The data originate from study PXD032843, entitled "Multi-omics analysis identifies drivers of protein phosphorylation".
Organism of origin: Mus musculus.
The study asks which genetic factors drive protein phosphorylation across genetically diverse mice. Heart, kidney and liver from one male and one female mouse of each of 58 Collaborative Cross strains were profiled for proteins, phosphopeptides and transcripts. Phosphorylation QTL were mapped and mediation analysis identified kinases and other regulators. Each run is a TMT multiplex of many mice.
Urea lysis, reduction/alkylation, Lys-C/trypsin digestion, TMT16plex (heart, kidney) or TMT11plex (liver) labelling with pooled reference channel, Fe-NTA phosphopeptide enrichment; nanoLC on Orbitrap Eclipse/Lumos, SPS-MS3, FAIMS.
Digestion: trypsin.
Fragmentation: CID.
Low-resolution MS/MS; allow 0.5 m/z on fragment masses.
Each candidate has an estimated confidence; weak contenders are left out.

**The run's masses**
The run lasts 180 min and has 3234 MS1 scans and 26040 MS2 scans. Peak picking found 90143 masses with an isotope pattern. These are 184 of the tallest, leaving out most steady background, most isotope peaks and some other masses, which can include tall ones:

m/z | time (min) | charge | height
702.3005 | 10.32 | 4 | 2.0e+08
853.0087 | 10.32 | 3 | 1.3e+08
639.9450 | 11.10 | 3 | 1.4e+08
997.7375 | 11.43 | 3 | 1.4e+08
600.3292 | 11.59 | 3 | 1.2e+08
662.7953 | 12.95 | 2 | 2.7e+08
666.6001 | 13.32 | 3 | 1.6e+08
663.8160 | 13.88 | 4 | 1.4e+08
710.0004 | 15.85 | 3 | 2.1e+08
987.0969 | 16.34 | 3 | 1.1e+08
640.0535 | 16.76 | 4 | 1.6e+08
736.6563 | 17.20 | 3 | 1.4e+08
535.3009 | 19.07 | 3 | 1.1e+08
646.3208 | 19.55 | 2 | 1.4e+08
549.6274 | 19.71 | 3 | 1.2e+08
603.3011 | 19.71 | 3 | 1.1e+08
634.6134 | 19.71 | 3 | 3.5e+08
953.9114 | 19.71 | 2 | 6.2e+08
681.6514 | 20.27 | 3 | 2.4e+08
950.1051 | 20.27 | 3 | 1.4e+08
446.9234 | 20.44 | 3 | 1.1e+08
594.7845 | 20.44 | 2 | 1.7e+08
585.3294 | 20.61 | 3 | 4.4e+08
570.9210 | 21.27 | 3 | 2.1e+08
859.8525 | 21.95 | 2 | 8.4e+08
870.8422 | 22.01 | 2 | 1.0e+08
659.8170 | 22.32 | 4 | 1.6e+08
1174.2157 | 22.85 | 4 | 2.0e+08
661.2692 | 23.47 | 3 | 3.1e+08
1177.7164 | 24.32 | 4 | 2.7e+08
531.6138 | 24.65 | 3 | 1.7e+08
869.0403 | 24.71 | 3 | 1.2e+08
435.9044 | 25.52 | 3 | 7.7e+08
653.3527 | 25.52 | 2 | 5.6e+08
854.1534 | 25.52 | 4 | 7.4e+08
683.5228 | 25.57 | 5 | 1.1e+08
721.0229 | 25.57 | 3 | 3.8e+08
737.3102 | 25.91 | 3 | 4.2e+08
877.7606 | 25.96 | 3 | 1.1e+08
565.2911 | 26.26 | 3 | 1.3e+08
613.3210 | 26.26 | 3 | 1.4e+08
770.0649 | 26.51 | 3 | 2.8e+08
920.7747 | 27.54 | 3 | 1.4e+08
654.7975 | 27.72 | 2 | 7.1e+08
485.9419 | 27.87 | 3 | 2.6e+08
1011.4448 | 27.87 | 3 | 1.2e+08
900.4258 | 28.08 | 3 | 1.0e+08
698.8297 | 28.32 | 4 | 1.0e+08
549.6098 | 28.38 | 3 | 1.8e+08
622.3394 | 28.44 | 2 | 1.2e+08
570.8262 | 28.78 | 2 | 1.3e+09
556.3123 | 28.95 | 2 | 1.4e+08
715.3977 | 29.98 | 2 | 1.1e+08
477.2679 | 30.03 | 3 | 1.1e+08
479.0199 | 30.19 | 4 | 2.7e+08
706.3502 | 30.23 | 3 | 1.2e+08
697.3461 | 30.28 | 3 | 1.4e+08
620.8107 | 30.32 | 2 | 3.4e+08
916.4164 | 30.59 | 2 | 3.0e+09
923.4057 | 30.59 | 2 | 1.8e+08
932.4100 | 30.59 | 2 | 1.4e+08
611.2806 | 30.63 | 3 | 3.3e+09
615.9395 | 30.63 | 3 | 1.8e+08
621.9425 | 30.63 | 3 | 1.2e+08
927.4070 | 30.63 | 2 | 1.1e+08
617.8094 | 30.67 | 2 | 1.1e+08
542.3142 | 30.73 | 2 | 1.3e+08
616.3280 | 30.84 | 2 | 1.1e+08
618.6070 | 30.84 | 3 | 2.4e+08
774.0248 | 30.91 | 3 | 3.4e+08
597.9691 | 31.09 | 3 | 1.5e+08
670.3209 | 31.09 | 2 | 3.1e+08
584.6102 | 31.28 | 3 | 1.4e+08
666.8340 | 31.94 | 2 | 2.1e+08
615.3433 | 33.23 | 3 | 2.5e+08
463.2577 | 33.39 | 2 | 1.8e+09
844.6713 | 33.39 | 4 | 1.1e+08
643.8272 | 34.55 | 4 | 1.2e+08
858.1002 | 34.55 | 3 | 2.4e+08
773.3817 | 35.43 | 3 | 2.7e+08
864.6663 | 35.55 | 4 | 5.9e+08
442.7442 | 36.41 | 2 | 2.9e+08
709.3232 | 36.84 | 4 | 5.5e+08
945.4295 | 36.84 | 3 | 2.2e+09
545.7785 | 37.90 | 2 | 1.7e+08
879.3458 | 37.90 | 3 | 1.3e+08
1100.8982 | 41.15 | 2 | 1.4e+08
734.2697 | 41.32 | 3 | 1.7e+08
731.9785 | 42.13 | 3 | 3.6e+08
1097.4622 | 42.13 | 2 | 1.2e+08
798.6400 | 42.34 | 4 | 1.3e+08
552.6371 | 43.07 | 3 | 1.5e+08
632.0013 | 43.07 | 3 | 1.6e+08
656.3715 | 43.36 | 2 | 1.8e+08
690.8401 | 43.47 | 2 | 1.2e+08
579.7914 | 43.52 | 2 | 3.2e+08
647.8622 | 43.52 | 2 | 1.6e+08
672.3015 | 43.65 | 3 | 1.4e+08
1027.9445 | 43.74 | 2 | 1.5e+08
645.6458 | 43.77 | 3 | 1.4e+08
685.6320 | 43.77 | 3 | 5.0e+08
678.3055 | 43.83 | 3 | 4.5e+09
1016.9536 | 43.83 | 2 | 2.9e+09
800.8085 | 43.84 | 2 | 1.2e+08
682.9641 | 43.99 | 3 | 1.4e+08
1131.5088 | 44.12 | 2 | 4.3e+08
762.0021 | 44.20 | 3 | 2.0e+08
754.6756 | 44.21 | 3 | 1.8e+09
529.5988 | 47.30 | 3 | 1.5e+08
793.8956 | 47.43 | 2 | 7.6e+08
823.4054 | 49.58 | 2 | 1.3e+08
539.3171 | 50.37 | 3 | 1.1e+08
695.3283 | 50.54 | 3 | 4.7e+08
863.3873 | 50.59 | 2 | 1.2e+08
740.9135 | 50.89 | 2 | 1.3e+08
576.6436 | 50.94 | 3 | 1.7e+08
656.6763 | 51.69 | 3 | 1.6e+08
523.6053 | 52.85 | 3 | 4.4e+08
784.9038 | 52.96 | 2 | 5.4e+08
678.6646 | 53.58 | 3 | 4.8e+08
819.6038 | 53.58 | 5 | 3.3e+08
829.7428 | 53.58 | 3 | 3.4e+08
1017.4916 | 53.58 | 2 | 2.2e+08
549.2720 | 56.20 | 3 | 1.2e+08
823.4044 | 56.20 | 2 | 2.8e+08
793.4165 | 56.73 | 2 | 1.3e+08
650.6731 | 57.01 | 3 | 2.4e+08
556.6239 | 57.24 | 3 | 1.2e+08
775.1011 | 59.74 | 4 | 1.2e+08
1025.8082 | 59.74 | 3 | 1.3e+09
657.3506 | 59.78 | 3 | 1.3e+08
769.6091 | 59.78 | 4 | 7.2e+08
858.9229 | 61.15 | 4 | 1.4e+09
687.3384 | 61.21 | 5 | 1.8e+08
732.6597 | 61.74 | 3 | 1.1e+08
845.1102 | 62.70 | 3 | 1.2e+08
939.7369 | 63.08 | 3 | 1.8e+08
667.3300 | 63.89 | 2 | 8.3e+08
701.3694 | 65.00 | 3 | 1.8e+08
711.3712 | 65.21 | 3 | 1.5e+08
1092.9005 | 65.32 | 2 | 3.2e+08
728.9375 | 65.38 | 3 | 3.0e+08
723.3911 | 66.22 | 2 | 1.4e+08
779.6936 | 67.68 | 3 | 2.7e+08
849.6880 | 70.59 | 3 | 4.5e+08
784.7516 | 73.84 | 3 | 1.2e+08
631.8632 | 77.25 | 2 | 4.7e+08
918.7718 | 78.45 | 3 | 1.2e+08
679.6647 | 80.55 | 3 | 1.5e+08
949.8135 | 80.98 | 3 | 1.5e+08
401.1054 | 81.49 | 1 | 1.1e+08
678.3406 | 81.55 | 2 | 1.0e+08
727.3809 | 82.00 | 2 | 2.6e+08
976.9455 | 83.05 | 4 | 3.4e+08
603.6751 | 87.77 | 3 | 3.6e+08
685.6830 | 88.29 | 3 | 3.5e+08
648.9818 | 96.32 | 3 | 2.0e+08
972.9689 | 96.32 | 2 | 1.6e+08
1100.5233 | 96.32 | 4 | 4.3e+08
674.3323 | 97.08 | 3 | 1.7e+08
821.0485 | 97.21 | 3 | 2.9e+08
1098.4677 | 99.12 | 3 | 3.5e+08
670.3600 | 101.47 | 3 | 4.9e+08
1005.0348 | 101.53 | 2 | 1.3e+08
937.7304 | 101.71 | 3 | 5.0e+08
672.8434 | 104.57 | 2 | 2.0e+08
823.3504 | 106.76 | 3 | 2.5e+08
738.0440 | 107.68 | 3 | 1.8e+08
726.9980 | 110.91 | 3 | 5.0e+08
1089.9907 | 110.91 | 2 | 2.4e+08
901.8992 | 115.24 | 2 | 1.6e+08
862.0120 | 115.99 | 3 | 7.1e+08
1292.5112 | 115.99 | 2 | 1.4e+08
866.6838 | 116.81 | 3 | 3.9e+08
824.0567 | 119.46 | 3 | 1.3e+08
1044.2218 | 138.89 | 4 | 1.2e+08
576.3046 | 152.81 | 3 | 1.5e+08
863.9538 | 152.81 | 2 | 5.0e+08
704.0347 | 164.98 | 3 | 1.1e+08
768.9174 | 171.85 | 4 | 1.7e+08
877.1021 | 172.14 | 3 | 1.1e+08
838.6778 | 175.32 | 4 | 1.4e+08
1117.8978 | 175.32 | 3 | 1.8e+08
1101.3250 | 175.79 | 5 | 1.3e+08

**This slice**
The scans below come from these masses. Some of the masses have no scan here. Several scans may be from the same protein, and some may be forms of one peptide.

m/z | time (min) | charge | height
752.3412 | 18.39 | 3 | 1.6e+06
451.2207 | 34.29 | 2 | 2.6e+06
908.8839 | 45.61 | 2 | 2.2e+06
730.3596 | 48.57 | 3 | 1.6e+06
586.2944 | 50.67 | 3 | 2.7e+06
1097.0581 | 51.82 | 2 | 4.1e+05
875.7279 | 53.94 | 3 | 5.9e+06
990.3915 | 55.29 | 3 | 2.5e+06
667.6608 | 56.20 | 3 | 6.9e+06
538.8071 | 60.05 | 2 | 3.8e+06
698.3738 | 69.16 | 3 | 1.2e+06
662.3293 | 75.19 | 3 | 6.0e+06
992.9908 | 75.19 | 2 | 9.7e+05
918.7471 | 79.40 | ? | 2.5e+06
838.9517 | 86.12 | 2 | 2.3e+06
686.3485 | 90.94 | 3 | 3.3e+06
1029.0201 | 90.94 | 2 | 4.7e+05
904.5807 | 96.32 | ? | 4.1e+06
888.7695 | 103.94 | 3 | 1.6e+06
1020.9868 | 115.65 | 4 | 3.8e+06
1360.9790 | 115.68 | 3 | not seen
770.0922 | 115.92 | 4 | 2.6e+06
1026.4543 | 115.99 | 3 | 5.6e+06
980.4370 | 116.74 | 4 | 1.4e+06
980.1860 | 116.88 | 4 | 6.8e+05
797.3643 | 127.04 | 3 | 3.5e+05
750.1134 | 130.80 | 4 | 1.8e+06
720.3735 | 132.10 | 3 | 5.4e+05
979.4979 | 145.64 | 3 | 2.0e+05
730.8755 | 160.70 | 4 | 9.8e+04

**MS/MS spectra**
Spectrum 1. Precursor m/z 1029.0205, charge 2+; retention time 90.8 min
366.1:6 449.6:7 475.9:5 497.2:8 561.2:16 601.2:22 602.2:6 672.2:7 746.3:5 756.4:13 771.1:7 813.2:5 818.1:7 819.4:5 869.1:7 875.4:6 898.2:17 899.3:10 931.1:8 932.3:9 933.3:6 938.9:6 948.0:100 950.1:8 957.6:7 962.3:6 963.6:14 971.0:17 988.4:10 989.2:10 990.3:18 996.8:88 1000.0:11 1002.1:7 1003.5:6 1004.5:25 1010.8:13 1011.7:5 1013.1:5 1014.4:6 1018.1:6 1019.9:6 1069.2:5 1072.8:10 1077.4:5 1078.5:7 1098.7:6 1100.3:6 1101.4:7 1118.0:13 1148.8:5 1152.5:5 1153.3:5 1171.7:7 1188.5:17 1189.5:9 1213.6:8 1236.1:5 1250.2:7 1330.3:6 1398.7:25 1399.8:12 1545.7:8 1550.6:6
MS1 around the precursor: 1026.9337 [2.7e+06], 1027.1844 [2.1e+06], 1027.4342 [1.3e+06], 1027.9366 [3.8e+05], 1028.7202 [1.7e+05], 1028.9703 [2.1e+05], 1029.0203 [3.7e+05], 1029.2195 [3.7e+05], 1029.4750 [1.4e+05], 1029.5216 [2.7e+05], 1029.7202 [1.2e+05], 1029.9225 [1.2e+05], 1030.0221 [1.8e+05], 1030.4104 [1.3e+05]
Leading candidate: (tmt)-DM(ox)S(ph)PLPESEVTLGK(tmt)
Match probability: 90%
Protein: Microtubule-associated protein 4 (Map4, P27546)
What each peak is: {"561.2": "b3-H3PO4+", "746.3": "y5+", "756.4": "b4+", "875.4": "y6+", "1077.4": "b7-H2O+", "1171.7": "y9-NH3+", "1188.5": "y9+", "1189.5": "y9+ M+1", "1213.6": "b9-H3PO4+", "1398.7": "y11+", "1399.8": "y11+ M+1"}

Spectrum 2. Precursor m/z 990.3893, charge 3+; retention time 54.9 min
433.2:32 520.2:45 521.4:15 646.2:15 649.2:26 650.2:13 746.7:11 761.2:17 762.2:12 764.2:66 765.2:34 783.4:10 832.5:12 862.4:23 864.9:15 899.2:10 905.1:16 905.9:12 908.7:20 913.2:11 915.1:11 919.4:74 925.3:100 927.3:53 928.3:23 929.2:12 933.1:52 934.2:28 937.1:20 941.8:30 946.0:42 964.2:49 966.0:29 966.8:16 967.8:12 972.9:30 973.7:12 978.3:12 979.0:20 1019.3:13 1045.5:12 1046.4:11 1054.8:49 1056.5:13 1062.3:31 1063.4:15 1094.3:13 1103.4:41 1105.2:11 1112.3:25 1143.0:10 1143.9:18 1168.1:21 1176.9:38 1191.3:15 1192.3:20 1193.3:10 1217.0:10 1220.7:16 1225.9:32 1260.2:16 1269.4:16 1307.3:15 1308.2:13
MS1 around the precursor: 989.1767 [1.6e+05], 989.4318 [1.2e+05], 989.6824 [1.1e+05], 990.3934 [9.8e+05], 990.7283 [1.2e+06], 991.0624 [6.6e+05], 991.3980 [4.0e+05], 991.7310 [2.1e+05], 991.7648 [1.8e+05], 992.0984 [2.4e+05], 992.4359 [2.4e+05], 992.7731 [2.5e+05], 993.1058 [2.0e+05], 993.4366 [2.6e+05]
Leading candidate: (tmt)-ETWDTAEEDS(ph)GT(ph)DSEYDESGK(tmt)
Match probability: 50%
Not ruled out: (tmt)-ETWDTAEEDS(ph)GTDS(ph)EYDESGK(tmt), probability 30%; (tmt)-ETWDTAEEDSGT(ph)DS(ph)EYDESGK(tmt), probability 15%
Protein: Ubiquitin carboxyl-terminal hydrolase 47 (Usp47, Q8BY87)
What each peak is (top candidate): {"433.2": "y2+", "520.2": "y3+", "521.4": "y3+ M+1", "646.2": "b3+", "649.2": "y4+", "650.2": "y4+ M+1", "761.2": "b4+", "764.2": "y5+", "765.2": "y5+ M+1", "783.4": "y12-H3PO4++", "832.5": "y12++", "862.4": "b5+", "864.9": "b13-H3PO4++", "927.3": "y6+", "928.3": "y6+ M+1", "933.1": "b6+", "934.2": "b6+ M+1", "972.9": "b15-H3PO4++", "1054.8": "y16++ or b16-H3PO4++", "1056.5": "y7+", "1062.3": "b7+", "1063.4": "b7+ M+1", "1094.3": "b16-H2O++", "1103.4": "b16++", "1105.2": "y17++", "1191.3": "b8+", "1225.9": "b18++"}

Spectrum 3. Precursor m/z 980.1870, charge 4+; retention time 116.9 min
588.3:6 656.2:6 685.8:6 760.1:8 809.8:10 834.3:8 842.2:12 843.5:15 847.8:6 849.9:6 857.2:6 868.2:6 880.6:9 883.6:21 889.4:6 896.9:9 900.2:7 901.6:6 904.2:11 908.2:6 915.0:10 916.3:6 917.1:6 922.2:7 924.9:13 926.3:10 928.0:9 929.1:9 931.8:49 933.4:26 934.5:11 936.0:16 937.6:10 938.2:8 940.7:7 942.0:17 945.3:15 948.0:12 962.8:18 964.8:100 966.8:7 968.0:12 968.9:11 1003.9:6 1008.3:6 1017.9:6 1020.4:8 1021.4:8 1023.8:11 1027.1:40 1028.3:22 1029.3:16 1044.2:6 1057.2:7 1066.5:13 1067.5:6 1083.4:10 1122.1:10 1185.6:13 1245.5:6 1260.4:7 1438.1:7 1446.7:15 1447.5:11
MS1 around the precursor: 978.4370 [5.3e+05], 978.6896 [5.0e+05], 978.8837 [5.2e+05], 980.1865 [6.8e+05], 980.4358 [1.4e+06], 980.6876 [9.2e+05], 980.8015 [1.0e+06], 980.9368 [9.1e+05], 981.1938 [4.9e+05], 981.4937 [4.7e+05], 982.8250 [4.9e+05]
Leading candidate: (tmt)-IALESVGQPEEQM(ox)ESGNC(cam)SGGDDDWTHLSS(ph)K(tmt)
Match probability: 35%
Not ruled out: (tmt)-IALESVGQPEEQM(ox)ESGNC(cam)SGGDDDWTHLS(ph)SK(tmt), probability 30%; (tmt)-IALESVGQPEEQM(ox)ESGNC(cam)S(ph)GGDDDWTHLSSK(tmt), probability 15%; anything else, probability 20%
Protein: Sequestosome-1 (Sqstm1, Q64337)
What each peak is (top candidate): {"656.2": "b4+", "880.6": "y5+", "883.6": "y6-H3PO4+", "931.8": "y23-H3PO4+++ or y22+++", "937.6": "b15++ or y14++", "964.8": "y23+++", "1066.5": "y17++", "1122.1": "y18-H2O++"}

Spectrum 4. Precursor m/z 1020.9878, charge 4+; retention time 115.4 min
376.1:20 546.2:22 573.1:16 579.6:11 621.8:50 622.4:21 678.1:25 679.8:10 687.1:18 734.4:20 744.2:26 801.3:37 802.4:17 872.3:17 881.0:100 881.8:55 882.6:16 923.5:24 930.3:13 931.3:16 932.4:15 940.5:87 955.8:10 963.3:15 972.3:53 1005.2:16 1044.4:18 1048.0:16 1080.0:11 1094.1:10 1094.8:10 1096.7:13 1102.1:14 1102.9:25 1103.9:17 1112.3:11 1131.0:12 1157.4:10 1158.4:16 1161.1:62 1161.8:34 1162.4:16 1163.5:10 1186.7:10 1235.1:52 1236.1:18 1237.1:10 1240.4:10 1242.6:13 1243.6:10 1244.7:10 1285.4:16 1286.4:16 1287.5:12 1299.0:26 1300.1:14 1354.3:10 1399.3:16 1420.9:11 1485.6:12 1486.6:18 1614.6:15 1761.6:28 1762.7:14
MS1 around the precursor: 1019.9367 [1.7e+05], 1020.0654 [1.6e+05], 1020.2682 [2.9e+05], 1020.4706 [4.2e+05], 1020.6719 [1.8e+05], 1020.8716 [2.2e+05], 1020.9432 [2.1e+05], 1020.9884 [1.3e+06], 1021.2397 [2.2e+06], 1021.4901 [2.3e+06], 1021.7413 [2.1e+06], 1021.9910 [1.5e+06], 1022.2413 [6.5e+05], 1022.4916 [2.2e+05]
Leading candidate: (tmt)-EVDPSTGELQSLQM(ox)PESEGPS(ph)SLDPSQEGPTGLK(tmt)
Match probability: 40%
Not ruled out: (tmt)-EVDPSTGELQSLQM(ox)PESEGPSS(ph)LDPSQEGPTGLK(tmt), probability 35%; (tmt)-EVDPSTGELQSLQM(ox)PES(ph)EGPSSLDPSQEGPTGLK(tmt), probability 10%
Protein: Sequestosome-1 (Sqstm1, Q64337)
What each peak is (top candidate): {"376.1": "y1+", "546.2": "y3+", "573.1": "b3+", "621.8": "y10++", "744.2": "y5+", "801.3": "y6+", "802.4": "y6+ M+1", "881.0": "b14++", "930.3": "y7+", "1044.4": "b8+", "1048.0": "y18++", "1102.1": "b18++", "1112.3": "y19++", "1157.4": "b9+", "1161.1": "y20++", "1242.6": "y10+", "1243.6": "y10+ M+1", "1285.4": "b10+", "1286.4": "b10+ M+1", "1299.0": "y22++", "1485.6": "b12+"}

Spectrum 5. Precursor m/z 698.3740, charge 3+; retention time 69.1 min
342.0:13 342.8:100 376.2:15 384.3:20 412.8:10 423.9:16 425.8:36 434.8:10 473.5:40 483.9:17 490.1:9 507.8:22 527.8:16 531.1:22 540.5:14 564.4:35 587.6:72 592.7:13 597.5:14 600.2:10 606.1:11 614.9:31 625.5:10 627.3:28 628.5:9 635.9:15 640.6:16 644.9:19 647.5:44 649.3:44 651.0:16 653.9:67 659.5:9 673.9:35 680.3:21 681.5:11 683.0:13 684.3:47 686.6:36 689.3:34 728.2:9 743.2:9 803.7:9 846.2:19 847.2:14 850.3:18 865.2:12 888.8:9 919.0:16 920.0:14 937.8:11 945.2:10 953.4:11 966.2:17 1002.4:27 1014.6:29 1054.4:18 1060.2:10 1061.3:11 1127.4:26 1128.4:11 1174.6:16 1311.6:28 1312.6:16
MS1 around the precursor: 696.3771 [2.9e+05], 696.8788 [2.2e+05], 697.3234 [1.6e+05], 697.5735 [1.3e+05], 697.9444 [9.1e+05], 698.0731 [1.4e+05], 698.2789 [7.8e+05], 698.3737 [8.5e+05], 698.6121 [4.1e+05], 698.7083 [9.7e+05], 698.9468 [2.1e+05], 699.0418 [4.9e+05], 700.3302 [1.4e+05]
Leading candidate: (tmt)-AAVGVTGNDITT(ph)PPNK(tmt)
Match probability: 98%
Protein: Microtubule-associated protein 4 (Map4, P27546)
What each peak is: {"342.8": "y4++", "376.2": "y1+", "483.9": "y6++", "490.1": "y2+", "507.8": "b9++", "564.4": "b10++", "587.6": "y3+", "614.9": "b11++", "627.3": "b5+", "684.3": "y4+", "728.2": "b6+", "865.2": "y5+", "966.2": "y6+", "1014.6": "b9+", "1127.4": "b10+", "1128.4": "b10+ M+1", "1311.6": "b12-H3PO4+", "1312.6": "b12-H3PO4+ M+1"}

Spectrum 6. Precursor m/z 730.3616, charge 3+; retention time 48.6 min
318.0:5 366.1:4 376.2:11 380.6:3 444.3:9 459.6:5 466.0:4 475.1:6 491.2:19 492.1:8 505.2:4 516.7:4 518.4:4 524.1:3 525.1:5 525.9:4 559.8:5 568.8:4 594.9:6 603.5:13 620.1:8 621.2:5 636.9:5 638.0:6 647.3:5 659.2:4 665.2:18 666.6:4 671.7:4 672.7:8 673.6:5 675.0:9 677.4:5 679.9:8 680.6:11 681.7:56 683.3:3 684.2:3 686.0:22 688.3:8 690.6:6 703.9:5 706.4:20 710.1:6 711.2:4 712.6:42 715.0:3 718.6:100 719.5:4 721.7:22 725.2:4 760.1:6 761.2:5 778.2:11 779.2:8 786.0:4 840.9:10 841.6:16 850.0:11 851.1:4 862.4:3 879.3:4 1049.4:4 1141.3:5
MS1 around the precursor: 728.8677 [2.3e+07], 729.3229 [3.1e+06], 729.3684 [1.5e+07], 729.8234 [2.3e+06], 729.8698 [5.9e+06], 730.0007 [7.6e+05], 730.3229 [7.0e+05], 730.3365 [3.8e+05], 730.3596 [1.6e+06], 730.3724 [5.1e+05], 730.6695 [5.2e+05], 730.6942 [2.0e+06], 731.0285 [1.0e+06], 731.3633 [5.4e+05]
Leading candidate: (tmt)-LTPTT(ph)PESSSTGTEDK(tmt)
Match probability: 70%
Not ruled out: (tmt)-LTPT(ph)TPESSSTGTEDK(tmt), probability 15%; (tmt)-LT(ph)PTTPESSSTGTEDK(tmt), probability 5%
Protein: Sequestosome-1 (Sqstm1, Q64337)
What each peak is (top candidate): {"376.2": "y1+", "444.3": "b2+", "491.2": "y2+", "492.1": "y2+ M+1", "568.8": "b8++", "675.0": "y11-H2O++", "686.0": "b12-H3PO4++", "706.4": "b11++", "778.2": "y5+", "840.9": "b14-H2O++", "850.0": "b14++", "862.4": "y6-NH3+", "879.3": "y6+", "1049.4": "b7+"}

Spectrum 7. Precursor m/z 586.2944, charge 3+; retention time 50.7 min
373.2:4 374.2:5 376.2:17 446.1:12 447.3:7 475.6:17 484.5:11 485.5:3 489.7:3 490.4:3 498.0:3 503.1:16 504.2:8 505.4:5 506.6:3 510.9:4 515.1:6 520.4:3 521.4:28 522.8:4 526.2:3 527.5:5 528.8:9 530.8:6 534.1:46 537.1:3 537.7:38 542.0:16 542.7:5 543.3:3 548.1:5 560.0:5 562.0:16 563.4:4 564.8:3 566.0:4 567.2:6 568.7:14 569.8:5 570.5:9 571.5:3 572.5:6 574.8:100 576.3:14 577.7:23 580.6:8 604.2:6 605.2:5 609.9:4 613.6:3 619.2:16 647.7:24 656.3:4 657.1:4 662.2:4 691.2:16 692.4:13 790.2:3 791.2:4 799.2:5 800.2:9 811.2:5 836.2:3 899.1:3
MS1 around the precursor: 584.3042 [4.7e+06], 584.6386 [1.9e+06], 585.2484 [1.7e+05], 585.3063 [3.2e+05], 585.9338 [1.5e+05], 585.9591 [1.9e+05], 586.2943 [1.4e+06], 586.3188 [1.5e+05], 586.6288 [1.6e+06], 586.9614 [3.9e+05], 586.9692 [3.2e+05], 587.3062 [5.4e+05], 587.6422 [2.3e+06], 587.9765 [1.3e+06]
Leading candidate: (tmt)-ATSPST(ph)LVSTGPSSR
Match probability: 40%
Not ruled out: (tmt)-ATS(ph)PSTLVSTGPSSR, probability 30%; (tmt)-ATSPS(ph)TLVSTGPSSR, probability 20%
Protein: Microtubule-associated protein 4 (Map4, P27546)
What each peak is (top candidate): {"446.1": "y4+", "484.5": "b7++ or b8-H3PO4++", "503.1": "y5+", "534.1": "b8++", "537.7": "y11-H3PO4++", "604.2": "y6+", "691.2": "y7+", "790.2": "y8+"}

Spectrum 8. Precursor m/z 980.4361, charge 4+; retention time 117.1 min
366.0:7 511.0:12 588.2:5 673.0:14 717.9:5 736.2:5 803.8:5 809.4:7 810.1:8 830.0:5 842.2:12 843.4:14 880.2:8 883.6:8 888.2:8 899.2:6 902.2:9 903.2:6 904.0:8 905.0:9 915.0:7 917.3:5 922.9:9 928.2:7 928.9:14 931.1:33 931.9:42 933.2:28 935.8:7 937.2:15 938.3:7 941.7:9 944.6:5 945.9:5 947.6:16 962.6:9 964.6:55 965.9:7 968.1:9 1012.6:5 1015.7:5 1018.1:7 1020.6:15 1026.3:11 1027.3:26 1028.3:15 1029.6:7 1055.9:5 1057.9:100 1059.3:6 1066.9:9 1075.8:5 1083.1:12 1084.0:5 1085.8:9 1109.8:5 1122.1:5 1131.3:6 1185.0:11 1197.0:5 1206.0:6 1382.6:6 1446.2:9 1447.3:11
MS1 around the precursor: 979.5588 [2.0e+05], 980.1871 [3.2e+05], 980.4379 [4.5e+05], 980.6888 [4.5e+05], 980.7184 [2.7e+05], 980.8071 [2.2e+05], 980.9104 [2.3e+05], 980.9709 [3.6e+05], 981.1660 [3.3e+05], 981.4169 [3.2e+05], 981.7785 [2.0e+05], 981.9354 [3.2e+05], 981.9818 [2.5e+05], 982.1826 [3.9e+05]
Leading candidate: (tmt)-IALESVGQPEEQM(ox)ESGN(deam)C(cam)SGGDDDWTHLS(ph)SK(tmt)
Match probability: 45%
Not ruled out: (tmt)-IALESVGQPEEQM(ox)ESGNC(cam)SGGDDDWTHLSS(ph)K(tmt) at M+1, probability 10%; (tmt)-IALESVGQPEEQM(ox)ESGNC(cam)SGGDDDWTHLS(ph)SK(tmt) at M+1, probability 10%; anything else, probability 35%
Protein: Sequestosome-1 (Sqstm1, Q64337), if the peptide is right
What each peak is (top candidate): {"880.2": "y5+", "883.6": "y6-H3PO4+", "945.9": "y15-H3PO4++", "964.6": "y23+++ or y6-NH3+", "965.9": "b16++", "1018.1": "y17-H3PO4++", "1057.9": "y17-H2O++", "1066.9": "y17++", "1382.6": "b11+"}

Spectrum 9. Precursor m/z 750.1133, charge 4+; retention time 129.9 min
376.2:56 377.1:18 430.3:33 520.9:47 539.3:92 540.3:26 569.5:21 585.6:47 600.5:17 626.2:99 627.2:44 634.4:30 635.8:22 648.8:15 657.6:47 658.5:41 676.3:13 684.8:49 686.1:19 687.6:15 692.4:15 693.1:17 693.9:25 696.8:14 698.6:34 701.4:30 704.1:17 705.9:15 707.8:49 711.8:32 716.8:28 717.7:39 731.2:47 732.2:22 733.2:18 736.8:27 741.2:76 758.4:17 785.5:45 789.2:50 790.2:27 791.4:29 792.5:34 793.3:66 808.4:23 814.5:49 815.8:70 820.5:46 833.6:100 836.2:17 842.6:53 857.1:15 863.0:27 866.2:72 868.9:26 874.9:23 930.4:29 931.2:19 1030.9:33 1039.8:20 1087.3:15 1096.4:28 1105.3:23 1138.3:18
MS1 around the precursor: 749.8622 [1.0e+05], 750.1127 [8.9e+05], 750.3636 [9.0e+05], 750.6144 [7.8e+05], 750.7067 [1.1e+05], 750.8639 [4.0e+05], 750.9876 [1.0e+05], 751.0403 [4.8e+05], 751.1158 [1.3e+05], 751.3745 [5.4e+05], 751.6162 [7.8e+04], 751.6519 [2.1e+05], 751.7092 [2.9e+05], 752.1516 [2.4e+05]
Leading candidate: (tmt)-SLPEES(ph)GEETDTVDPVTLYSYK(tmt)
Match probability: 85%
Not ruled out: (tmt)-S(ph)LPEESGEETDTVDPVTLYSYK(tmt), probability 10%
Protein: Inter-alpha-trypsin inhibitor heavy chain H2 (Itih2, Q61703)
What each peak is (top candidate): {"376.2": "y1+", "377.1": "y1+ M+1", "430.3": "b2+", "539.3": "y2+", "540.3": "y2+ M+1", "600.5": "y8++", "626.2": "y3+", "627.2": "y3+ M+1", "785.5": "b5+", "789.2": "y4+", "790.2": "y4+ M+1", "793.3": "b12++ or b13-H3PO4++", "815.8": "y12++", "842.6": "b13++", "866.2": "y13++", "930.4": "y14++", "1105.3": "b18++", "1138.3": "b8+"}

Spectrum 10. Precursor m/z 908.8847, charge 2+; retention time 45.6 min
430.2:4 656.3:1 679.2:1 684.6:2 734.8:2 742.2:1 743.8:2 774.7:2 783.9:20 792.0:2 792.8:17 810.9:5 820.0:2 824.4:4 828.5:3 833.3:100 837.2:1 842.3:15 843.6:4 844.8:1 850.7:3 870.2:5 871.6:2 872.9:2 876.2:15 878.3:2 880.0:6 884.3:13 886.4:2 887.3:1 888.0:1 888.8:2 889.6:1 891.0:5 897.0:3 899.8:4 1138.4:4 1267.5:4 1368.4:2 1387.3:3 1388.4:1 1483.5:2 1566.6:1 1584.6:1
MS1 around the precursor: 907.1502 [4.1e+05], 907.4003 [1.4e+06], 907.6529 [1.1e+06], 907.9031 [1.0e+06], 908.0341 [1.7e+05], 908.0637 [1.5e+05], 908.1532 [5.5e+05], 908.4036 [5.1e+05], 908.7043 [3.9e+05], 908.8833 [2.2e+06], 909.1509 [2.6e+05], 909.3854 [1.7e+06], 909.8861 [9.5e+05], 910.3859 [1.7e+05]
Leading candidate: (tmt)-SLPEES(ph)GEETDTVD
Match probability: 90%
Protein: Inter-alpha-trypsin inhibitor heavy chain H2 (Itih2, Q61703)
What each peak is: {"430.2": "b2+", "656.3": "b4+", "679.2": "y6+", "899.8": "parent-H2O++", "1138.4": "b8+", "1267.5": "b9+", "1387.3": "y12+", "1388.4": "y12+ M+1", "1483.5": "b11+", "1584.6": "b12+"}

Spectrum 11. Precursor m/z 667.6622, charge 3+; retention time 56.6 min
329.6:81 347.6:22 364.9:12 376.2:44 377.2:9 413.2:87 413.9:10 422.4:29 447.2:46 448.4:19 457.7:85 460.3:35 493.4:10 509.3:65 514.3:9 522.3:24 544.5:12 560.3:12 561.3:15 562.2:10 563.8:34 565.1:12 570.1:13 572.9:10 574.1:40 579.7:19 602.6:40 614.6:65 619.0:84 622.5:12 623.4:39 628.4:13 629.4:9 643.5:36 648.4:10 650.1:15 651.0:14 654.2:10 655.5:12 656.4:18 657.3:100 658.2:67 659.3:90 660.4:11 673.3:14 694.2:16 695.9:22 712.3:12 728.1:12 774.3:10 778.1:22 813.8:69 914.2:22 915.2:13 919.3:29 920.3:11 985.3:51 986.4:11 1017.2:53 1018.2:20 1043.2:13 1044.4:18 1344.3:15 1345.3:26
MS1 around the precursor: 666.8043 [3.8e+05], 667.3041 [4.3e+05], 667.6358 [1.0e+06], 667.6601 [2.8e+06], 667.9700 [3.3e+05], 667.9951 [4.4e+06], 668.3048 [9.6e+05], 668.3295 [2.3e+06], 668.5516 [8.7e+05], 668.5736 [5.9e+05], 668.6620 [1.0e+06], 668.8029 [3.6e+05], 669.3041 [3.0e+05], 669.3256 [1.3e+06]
Leading candidate: (tmt)-DM(ox)S(ph)PSAETEAPLAK(tmt)
Match probability: 70%
Not ruled out: (tmt)-DM(ox)SPS(ph)AETEAPLAK(tmt), probability 25%
Protein: Microtubule-associated protein 4 (Map4, P27546)
What each peak is (top candidate): {"364.9": "y5++", "376.2": "y1+", "377.2": "y1+ M+1", "447.2": "y2+", "522.3": "b7++", "544.5": "y8++", "560.3": "y3+", "561.3": "b3-H3PO4+", "563.8": "b8-H2O++", "572.9": "b8++", "579.7": "y9++", "623.4": "y10++", "628.4": "b9-H2O++", "657.3": "y4+", "659.3": "b3+", "660.4": "b3+ M+1", "712.3": "b11-H2O++", "778.1": "b12++", "813.8": "b13++", "914.2": "b6+", "915.2": "b6+ M+1", "1043.2": "b7+"}

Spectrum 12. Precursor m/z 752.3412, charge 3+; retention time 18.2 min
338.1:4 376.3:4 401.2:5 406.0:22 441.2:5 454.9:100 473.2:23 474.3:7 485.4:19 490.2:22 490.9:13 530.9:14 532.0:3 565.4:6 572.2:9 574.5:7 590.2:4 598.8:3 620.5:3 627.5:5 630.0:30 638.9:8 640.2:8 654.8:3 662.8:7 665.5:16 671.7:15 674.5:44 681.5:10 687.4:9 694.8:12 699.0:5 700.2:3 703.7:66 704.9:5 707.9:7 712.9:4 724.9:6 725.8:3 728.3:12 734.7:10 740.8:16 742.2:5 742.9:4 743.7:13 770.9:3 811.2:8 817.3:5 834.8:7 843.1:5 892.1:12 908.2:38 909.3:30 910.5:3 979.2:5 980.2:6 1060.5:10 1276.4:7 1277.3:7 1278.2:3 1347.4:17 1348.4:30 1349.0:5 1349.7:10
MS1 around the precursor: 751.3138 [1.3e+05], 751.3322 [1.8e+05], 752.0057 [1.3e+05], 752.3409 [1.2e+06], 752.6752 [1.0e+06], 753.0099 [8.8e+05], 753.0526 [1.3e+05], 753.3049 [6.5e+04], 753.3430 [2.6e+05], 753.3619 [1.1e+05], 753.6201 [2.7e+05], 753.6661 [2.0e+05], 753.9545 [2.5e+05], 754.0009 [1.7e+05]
Leading candidate: (tmt)-GNPEDSC(cam)ASEAPGNS(ph)PK(tmt)
Match probability: 99%
Protein: Cystin-1 (Cys1, Q8R4T1)
What each peak is: {"376.3": "y1+", "401.2": "b2+", "406.0": "y6-H3PO4++ or y5++", "441.2": "y7-H3PO4++", "454.9": "y6++", "473.2": "y2+", "474.3": "y2+ M+1", "490.2": "y7++", "530.9": "b8++", "638.9": "b10++", "674.5": "b11++", "892.1": "b15++", "908.2": "y6+", "1060.5": "b8+", "1276.4": "b10+", "1347.4": "b11+"}

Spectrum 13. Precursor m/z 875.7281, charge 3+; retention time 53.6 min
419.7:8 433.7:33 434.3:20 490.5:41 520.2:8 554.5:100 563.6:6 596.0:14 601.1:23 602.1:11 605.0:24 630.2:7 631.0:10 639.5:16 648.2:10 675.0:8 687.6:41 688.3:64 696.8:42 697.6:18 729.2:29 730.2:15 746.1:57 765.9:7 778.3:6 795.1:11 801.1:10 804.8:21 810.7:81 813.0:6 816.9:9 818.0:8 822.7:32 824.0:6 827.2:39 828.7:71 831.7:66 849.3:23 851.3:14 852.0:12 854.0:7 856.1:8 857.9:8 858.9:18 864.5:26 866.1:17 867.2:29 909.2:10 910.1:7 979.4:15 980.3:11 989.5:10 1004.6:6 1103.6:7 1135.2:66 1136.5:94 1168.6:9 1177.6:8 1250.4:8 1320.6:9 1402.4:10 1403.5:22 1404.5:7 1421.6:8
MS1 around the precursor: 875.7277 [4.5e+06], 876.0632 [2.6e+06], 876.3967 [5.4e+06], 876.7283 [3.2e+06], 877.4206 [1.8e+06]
Leading candidate: (tmt)-ELEQHIQTS(ph)DPENFQSEER
Match probability: 60%
Not ruled out: (tmt)-ELEQHIQT(ph)SDPENFQSEER, probability 40%
Protein: Ubiquitin carboxyl-terminal hydrolase 47 (Usp47, Q8BY87)
What each peak is (top candidate): {"433.7": "b5++", "490.5": "b6++", "520.2": "y4+", "554.5": "b7++", "601.1": "b3+", "602.1": "b3+ M+1", "630.2": "y5-H2O+", "639.5": "b9-H3PO4++", "648.2": "y5+", "688.3": "b9++", "696.8": "b10-H3PO4++", "729.2": "b4+", "730.2": "b4+ M+1", "746.1": "b10++", "778.3": "y6-NH3+", "795.1": "y6+", "824.0": "y13++", "849.3": "b5-NH3+", "858.9": "b12++", "866.1": "b5+", "867.2": "b13-H3PO4++", "909.2": "y7+", "910.1": "y7+ M+1", "979.4": "b6+", "980.3": "b6+ M+1", "989.5": "b14++", "1004.6": "b15-H3PO4++", "1135.2": "y9+", "1250.4": "y10+"}

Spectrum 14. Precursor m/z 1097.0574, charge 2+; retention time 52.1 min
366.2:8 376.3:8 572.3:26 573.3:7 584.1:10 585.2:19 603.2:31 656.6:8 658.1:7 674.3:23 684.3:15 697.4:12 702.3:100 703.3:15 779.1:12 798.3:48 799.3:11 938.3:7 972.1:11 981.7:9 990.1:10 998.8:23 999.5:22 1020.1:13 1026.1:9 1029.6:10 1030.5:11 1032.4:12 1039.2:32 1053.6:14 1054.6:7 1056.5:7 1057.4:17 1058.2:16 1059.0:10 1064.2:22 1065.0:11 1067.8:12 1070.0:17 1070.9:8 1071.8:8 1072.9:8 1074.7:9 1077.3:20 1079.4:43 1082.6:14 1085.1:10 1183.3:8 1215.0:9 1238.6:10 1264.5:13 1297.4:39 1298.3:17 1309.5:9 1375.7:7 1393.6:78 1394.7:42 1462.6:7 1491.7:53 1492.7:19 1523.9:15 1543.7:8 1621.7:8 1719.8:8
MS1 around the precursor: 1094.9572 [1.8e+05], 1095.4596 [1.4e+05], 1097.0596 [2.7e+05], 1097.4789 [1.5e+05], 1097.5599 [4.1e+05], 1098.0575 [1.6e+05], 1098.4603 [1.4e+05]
Leading candidate: (tmt)-GQSTVPPC(cam)TAS(ph)PEPVK(tmt)
Match probability: 90%
Not ruled out: (tmt)-GQSTVPPC(cam)T(ph)ASPEPVK(tmt), probability 10%
Protein: Microtubule-associated protein 4 (Map4, P27546)
What each peak is (top candidate): {"376.3": "y1+", "572.3": "y3+", "573.3": "y3+ M+1", "585.2": "b4-H2O+", "603.2": "b4+", "674.3": "a5+", "684.3": "b5-H2O+ or y4-NH3+", "702.3": "b5+", "703.3": "b5+ M+1", "798.3": "y5+", "938.3": "y7-H3PO4+", "1056.5": "b8+", "1297.4": "y9+", "1298.3": "y9+ M+1", "1393.6": "y11-H3PO4+", "1491.7": "y11+", "1621.7": "b13+", "1719.8": "b15-H3PO4+"}

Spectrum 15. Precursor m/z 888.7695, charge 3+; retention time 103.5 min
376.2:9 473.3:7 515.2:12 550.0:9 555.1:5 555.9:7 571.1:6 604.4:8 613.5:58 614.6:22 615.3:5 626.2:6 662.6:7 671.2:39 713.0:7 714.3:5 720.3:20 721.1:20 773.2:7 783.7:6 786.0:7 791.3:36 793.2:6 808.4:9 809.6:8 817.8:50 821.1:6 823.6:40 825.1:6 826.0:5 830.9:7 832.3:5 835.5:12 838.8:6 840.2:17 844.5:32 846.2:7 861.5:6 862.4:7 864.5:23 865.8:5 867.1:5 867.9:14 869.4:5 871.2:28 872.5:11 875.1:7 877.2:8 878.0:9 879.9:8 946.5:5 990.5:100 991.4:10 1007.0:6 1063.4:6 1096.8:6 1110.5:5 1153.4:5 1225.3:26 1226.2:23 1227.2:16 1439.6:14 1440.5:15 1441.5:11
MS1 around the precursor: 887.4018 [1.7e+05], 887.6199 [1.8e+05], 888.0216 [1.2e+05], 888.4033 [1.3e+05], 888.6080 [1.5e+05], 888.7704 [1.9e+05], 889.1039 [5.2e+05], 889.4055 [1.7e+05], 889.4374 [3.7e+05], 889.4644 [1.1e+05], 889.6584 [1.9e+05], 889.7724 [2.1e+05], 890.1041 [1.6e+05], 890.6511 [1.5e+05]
Leading candidate: (tmt)-DVAPPMEEEIVPGNDTTS(ph)PK(tmt)
Match probability: 60%
Not ruled out: (tmt)-DVAPPMEEEIVPGNDTT(ph)SPK(tmt), probability 15%; (tmt)-DVAPPMEEEIVPGNDT(ph)TSPK(tmt), probability 15%
Protein: Microtubule-associated protein 4 (Map4, P27546)
What each peak is (top candidate): {"376.2": "y1+", "473.3": "y2+", "515.2": "b3+", "613.5": "y10-H3PO4++ or y9++", "662.6": "y10++", "671.2": "b10++", "720.3": "b11++", "783.7": "y12++", "840.2": "b6+", "1225.3": "y9+", "1226.2": "y9+ M+1", "1439.6": "b11+", "1440.5": "b11+ M+1"}

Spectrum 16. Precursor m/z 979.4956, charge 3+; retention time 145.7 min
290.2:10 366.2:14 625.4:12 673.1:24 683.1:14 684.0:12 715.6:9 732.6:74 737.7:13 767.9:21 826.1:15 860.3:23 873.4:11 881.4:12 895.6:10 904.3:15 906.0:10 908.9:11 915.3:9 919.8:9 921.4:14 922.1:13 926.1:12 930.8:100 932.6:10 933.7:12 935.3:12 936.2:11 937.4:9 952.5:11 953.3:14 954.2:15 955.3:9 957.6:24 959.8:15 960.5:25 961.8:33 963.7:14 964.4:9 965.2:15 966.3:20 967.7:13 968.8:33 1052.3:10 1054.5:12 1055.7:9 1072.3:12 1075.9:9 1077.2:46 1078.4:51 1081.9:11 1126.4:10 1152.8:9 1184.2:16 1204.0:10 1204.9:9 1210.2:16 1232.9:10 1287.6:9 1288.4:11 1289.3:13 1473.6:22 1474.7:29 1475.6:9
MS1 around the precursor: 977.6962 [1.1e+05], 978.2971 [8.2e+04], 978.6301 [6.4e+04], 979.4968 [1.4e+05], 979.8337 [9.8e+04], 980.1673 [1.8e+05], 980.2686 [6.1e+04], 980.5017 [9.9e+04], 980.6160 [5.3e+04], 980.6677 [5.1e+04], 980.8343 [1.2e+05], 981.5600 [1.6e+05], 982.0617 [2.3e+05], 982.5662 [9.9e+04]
Leading candidate: (tmt)-AAEQM(ox)STLPIDAPS(ph)PLENLEQK(tmt)
Match probability: 90%
Protein: Microtubule-associated protein 4 (Map4, P27546)
What each peak is: {"732.6": "y10++", "737.7": "b12++", "767.9": "y11++", "860.3": "y5+", "908.9": "b15-H2O++", "930.8": "y14++", "1077.2": "b8+", "1152.8": "b19++", "1287.6": "b10+", "1473.6": "b12+"}

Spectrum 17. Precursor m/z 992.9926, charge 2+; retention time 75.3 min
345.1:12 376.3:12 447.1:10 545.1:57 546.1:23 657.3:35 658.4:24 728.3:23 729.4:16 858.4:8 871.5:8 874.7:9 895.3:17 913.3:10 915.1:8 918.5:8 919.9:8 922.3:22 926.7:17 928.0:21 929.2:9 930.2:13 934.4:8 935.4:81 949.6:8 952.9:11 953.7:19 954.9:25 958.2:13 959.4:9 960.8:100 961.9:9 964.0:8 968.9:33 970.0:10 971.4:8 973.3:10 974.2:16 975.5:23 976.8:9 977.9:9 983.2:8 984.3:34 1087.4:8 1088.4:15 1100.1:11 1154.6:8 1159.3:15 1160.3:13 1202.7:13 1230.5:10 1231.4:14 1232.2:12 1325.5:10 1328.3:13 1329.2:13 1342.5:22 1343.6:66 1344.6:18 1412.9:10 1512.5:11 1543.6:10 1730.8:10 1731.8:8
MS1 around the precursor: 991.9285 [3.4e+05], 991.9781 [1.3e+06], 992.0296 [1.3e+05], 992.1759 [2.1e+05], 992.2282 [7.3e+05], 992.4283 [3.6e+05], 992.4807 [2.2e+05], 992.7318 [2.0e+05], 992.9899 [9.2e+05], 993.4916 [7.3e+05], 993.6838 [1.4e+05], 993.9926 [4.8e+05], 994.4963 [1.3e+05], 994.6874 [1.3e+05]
Leading candidate: (tmt)-DMS(ph)PSAETEAPLAK(tmt)
Match probability: 95%
Protein: Microtubule-associated protein 4 (Map4, P27546)
What each peak is: {"345.1": "b1+", "376.3": "y1+", "447.1": "y2+", "545.1": "b3-H3PO4+", "546.1": "b3-H3PO4+ M+1", "657.3": "y4+", "728.3": "y5+", "958.2": "y7+", "959.4": "y7+ M+1", "984.3": "parent-H2O++", "1087.4": "y8+", "1159.3": "b9-H3PO4+", "1160.3": "b9-H3PO4+ M+1", "1230.5": "b10-H3PO4+", "1325.5": "y11-NH3+", "1328.3": "b10+", "1329.2": "b10+ M+1", "1342.5": "y11+"}

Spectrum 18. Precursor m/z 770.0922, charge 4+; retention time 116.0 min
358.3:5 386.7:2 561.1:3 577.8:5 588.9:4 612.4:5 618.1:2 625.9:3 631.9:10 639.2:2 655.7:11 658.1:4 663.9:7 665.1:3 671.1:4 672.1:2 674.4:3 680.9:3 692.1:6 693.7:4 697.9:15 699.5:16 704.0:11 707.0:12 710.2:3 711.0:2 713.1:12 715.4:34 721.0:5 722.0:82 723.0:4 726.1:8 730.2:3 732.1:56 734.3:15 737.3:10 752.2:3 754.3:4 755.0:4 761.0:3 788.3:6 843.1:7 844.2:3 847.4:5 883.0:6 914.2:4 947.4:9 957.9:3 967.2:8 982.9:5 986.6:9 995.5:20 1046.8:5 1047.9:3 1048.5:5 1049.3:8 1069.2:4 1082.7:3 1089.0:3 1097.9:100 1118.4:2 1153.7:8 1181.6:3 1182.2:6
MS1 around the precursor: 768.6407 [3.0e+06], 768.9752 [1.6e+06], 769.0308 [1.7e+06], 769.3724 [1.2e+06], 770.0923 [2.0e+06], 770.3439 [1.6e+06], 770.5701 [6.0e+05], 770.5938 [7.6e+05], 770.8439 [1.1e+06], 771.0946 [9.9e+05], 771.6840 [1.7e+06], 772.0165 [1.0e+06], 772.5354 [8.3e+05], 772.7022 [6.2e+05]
Leading candidate: (tmt)-RFSFC(cam)FS(ph)PEPEAEAQAAAGPGPC(cam)ER
Match probability: 90%
Not ruled out: (tmt)-RFS(ph)FC(cam)FSPEPEAEAQAAAGPGPC(cam)ER, probability 10%
Protein: Sequestosome-1 (Sqstm1, Q64337)
What each peak is (top candidate): {"561.1": "y4+", "618.1": "y5+", "715.4": "y6+", "734.3": "b9++ or b10-H3PO4++", "754.3": "y7-H2O+", "883.0": "b12++", "947.4": "b13++", "982.9": "b14++", "1069.2": "b17-H3PO4++", "1082.7": "b16++", "1153.7": "b18++", "1181.6": "b20-H3PO4++"}

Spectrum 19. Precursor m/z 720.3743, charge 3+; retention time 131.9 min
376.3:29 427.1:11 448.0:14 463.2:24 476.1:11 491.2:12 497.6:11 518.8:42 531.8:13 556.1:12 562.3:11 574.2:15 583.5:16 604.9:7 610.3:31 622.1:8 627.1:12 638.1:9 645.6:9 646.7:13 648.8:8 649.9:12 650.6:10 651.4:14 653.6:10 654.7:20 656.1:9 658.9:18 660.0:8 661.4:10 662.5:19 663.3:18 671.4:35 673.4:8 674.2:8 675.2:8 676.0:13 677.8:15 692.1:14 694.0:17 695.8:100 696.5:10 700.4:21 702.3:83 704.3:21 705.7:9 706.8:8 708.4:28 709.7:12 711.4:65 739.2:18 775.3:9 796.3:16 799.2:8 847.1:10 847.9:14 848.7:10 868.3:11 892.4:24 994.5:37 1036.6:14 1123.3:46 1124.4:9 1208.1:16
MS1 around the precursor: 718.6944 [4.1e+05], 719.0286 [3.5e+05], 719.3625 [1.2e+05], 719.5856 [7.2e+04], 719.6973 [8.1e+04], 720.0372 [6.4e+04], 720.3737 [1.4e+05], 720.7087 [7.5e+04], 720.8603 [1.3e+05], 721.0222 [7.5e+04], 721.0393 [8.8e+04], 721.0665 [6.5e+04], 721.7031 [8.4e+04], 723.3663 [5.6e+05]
Leading candidate: (tmt)-S(ph)GDVNLVEPSLEFSK(tmt)
Match probability: 99%
Protein: Phosphatidylinositol 3-kinase C2 domain-containing subunit gamma (Pik3c2g, O70167)
What each peak is: {"376.3": "y1+", "463.2": "y2+", "497.6": "b7++", "518.8": "y7++", "583.5": "y8++", "604.9": "b10-H3PO4++", "610.3": "y3+", "739.2": "y4+", "775.3": "b12++", "892.4": "b14++", "994.5": "b7+", "1036.6": "y7+", "1123.3": "b8+", "1124.4": "b8+ M+1"}

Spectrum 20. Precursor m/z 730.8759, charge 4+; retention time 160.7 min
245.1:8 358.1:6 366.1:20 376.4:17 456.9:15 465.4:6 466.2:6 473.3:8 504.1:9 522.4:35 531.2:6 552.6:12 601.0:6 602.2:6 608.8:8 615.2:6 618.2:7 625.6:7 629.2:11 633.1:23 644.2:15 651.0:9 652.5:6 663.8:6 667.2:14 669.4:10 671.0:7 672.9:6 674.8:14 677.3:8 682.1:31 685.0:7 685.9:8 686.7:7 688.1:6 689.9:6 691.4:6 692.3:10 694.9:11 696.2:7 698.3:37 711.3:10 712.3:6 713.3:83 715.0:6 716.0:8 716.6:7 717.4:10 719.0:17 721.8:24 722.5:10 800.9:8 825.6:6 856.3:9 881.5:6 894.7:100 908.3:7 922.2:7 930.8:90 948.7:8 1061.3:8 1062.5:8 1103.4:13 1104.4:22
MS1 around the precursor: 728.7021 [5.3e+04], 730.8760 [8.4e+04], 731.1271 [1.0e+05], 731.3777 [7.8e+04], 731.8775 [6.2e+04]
Leading candidate: (tmt)-AAEQMSTLPIDAPS(ph)PLENLEQK(tmt)
Match probability: 60%
Not ruled out: (tmt)-AAEQMS(ph)TLPIDAPSPLENLEQK(tmt), probability 20%; (tmt)-AAEQMST(ph)LPIDAPSPLENLEQK(tmt), probability 5%
Protein: Microtubule-associated protein 4 (Map4, P27546)
What each peak is (top candidate): {"358.1": "y1-H2O+", "376.4": "y1+", "473.3": "a3+", "504.1": "y2+", "615.2": "y3-H2O+", "629.2": "b4+", "633.1": "y3+", "719.0": "y11-H3PO4++", "825.6": "y12++", "881.5": "y14-H3PO4++", "930.8": "y14++", "1061.3": "b8+"}

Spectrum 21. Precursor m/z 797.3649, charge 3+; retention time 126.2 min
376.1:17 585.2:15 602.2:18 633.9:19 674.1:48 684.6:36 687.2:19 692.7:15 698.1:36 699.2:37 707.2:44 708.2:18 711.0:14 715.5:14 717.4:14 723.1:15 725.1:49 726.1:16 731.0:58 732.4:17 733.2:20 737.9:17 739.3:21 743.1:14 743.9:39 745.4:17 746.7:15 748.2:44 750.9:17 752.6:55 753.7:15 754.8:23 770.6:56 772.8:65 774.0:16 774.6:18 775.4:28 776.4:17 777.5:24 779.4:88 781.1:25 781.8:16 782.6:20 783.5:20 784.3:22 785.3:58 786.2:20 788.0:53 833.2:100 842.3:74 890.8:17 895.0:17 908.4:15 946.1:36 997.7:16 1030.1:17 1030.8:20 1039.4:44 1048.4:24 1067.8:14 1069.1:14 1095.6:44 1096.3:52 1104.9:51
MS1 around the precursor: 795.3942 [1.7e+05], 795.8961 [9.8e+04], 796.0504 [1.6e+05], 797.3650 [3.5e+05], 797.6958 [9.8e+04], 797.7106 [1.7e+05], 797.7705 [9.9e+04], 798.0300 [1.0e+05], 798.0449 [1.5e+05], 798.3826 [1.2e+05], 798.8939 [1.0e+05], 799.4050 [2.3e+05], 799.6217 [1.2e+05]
Against scan 9, this peptide measures about 607.35 Da lighter. Recurring here: that scan's b5+, b13++ and b18++.
Leading candidate: (tmt)-SLPEES(ph)GEETDTVDPVTLY
Match probability: 55%
Not ruled out: anything else, probability 45%
Protein: Inter-alpha-trypsin inhibitor heavy chain H2 (Itih2, Q61703), if the peptide is right
What each peak is: {"684.6": "b10++", "707.2": "y6+", "708.2": "y6+ M+1", "743.9": "b12-H3PO4++", "785.3": "b5+", "786.2": "b5+ M+1", "842.3": "b13++", "1039.4": "b17-H2O++", "1048.4": "b17++", "1096.3": "b18-H2O++", "1104.9": "b18++"}

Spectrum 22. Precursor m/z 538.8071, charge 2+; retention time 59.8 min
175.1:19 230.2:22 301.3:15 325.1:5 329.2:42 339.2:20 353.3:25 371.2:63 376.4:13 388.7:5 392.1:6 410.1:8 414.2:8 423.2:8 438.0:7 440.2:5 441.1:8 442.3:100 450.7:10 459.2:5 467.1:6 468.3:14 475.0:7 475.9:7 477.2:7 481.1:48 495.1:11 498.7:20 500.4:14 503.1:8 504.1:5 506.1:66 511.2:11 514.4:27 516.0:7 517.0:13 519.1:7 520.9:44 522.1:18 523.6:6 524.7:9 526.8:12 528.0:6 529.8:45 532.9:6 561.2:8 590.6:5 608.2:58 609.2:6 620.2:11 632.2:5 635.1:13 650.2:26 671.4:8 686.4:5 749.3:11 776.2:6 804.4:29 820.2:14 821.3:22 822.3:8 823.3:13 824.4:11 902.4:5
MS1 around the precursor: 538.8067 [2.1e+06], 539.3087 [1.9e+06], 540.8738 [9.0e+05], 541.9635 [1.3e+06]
Leading candidate: (tmt)-VIPS(ph)PVR
Match probability: 95%
Protein: Bromodomain PHD finger transcription factor (Bptf, A2A654)
What each peak is: {"175.1": "y1+", "301.3": "a1+", "329.2": "b1+", "353.3": "y3-H2O+", "371.2": "y3+", "414.2": "a2+", "440.2": "y4-H3PO4+", "442.3": "b2+", "529.8": "parent-H2O++", "804.4": "b6-H3PO4+", "902.4": "b6+"}

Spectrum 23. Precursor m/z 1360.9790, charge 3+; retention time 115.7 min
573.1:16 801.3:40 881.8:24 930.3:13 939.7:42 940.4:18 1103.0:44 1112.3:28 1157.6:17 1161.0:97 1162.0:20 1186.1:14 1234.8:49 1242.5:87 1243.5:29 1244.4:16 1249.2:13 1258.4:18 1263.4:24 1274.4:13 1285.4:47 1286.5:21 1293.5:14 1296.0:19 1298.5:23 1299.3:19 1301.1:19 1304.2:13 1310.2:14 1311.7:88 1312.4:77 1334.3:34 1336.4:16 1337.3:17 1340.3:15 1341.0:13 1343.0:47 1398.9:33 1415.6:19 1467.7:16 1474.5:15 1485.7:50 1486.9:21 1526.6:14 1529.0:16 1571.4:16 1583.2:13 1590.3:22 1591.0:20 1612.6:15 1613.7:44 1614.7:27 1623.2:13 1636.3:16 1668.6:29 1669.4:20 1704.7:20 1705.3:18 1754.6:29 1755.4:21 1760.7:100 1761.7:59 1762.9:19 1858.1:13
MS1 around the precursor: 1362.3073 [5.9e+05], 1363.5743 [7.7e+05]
Leading candidate: (tmt)-EVDPSTGELQSLQM(ox)PESEGPS(ph)SLDPSQEGPTGLK(tmt)
Match probability: 35%
Not ruled out: (tmt)-EVDPSTGELQSLQM(ox)PESEGPSS(ph)LDPSQEGPTGLK(tmt), probability 35%; (tmt)-EVDPSTGELQSLQM(ox)PES(ph)EGPSSLDPSQEGPTGLK(tmt), probability 10%; (tmt)-EVDPSTGELQSLQM(ox)PESEGPSSLDPS(ph)QEGPTGLK(tmt), probability 5%
Protein: Sequestosome-1 (Sqstm1, Q64337)
What each peak is (top candidate): {"573.1": "b3+", "801.3": "y6+", "930.3": "y7+", "939.7": "y16++", "1112.3": "y19++", "1157.6": "b9+", "1161.0": "y20++", "1234.8": "y21++", "1242.5": "y10+", "1243.5": "y10+ M+1", "1285.4": "b10+", "1286.5": "b10+ M+1", "1298.5": "y22++", "1398.9": "y24++", "1485.7": "b12+", "1486.9": "b12+ M+1", "1612.6": "y28++", "1613.7": "b13+", "1614.7": "b13+ M+1", "1668.6": "b30-H3PO4++", "1754.6": "y31++", "1760.7": "b14+", "1761.7": "b14+ M+1"}

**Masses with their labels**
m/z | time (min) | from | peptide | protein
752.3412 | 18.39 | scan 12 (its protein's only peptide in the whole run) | (tmt)-GNPEDSC(cam)ASEAPGNS(ph)PK(tmt) | Cys1 (rests on one peptide)
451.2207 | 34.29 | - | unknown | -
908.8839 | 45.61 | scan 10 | (tmt)-SLPEES(ph)GEETDTVD | Itih2
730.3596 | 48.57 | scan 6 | (tmt)-LTPTT(ph)PESSSTGTEDK(tmt) (site uncertain) | Sqstm1
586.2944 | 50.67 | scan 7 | (tmt)-ATSPST(ph)LVSTGPSSR (site uncertain) | Map4
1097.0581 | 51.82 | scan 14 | (tmt)-GQSTVPPC(cam)TAS(ph)PEPVK(tmt) (site uncertain) | Map4
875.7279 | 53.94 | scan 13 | (tmt)-ELEQHIQTS(ph)DPENFQSEER (site uncertain) | Usp47
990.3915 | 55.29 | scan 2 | (tmt)-ETWDTAEEDS(ph)GT(ph)DSEYDESGK(tmt) (site uncertain) | Usp47
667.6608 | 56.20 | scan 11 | (tmt)-DM(ox)S(ph)PSAETEAPLAK(tmt) (site uncertain) | Map4
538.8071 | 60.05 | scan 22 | (tmt)-VIPS(ph)PVR | Bptf
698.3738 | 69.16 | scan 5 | (tmt)-AAVGVTGNDITT(ph)PPNK(tmt) | Map4
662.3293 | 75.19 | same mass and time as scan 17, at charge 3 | (tmt)-DMS(ph)PSAETEAPLAK(tmt) | Map4
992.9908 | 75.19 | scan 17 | (tmt)-DMS(ph)PSAETEAPLAK(tmt) | Map4
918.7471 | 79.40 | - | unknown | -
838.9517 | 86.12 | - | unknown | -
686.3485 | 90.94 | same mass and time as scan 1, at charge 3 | (tmt)-DM(ox)S(ph)PLPESEVTLGK(tmt) | Map4
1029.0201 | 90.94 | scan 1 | (tmt)-DM(ox)S(ph)PLPESEVTLGK(tmt) | Map4
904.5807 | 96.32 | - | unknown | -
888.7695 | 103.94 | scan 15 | (tmt)-DVAPPMEEEIVPGNDTTS(ph)PK(tmt) (site uncertain) | Map4
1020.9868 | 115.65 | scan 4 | (tmt)-EVDPSTGELQSLQM(ox)PESEGPS(ph)SLDPSQEGPTGLK(tmt) (site uncertain) | Sqstm1
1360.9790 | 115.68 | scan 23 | (tmt)-EVDPSTGELQSLQM(ox)PESEGPS(ph)SLDPSQEGPTGLK(tmt) (site uncertain) | Sqstm1
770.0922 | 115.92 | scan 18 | (tmt)-RFSFC(cam)FS(ph)PEPEAEAQAAAGPGPC(cam)ER (site uncertain) | Sqstm1
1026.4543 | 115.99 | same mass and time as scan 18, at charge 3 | (tmt)-RFSFC(cam)FS(ph)PEPEAEAQAAAGPGPC(cam)ER (site uncertain) | Sqstm1
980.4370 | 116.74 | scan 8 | (tmt)-IALESVGQPEEQM(ox)ESGN(deam)C(cam)SGGDDDWTHLS(ph)SK(tmt) (only a guess) | Sqstm1, if the peptide is right
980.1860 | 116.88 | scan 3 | (tmt)-IALESVGQPEEQM(ox)ESGNC(cam)SGGDDDWTHLSS(ph)K(tmt) (site uncertain) | Sqstm1
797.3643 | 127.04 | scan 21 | (tmt)-SLPEES(ph)GEETDTVDPVTLY (uncertain) | Itih2, if the peptide is right
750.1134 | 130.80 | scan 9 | (tmt)-SLPEES(ph)GEETDTVDPVTLYSYK(tmt) (site uncertain) | Itih2
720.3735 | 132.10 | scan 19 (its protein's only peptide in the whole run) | (tmt)-S(ph)GDVNLVEPSLEFSK(tmt) | Pik3c2g (rests on one peptide)
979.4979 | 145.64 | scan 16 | (tmt)-AAEQM(ox)STLPIDAPS(ph)PLENLEQK(tmt) | Map4
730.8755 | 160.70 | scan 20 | (tmt)-AAEQMSTLPIDAPS(ph)PLENLEQK(tmt) (site uncertain) | Map4

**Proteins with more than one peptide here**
- Scans 1, 5, 7, 11, 14, 15, 16, 17 and 20: 7 peptides of Microtubule-associated protein 4 (Map4, P27546). These scans cover residues 328-347, 473-486, 515-528, 588-625, 647-662 and 783-797 of its 1125 residues.
- Scans 2 and 13: 2 peptides of Ubiquitin carboxyl-terminal hydrolase 47 (Usp47, Q8BY87). These scans cover residues 926-944 and 1005-1025 of its 1376 residues.
- Scans 3, 4, 6, 18 and 23: 4 peptides of Sequestosome-1 (Sqstm1, Q64337). These scans cover residues 22-46, 268-283 and 316-380 of its 442 residues. Scan 8 may belong here too.
- Scans 9 and 10: 2 peptides of Inter-alpha-trypsin inhibitor heavy chain H2 (Itih2, Q61703). These scans cover residues 55-76 of its 946 residues. Scan 21 may belong here too.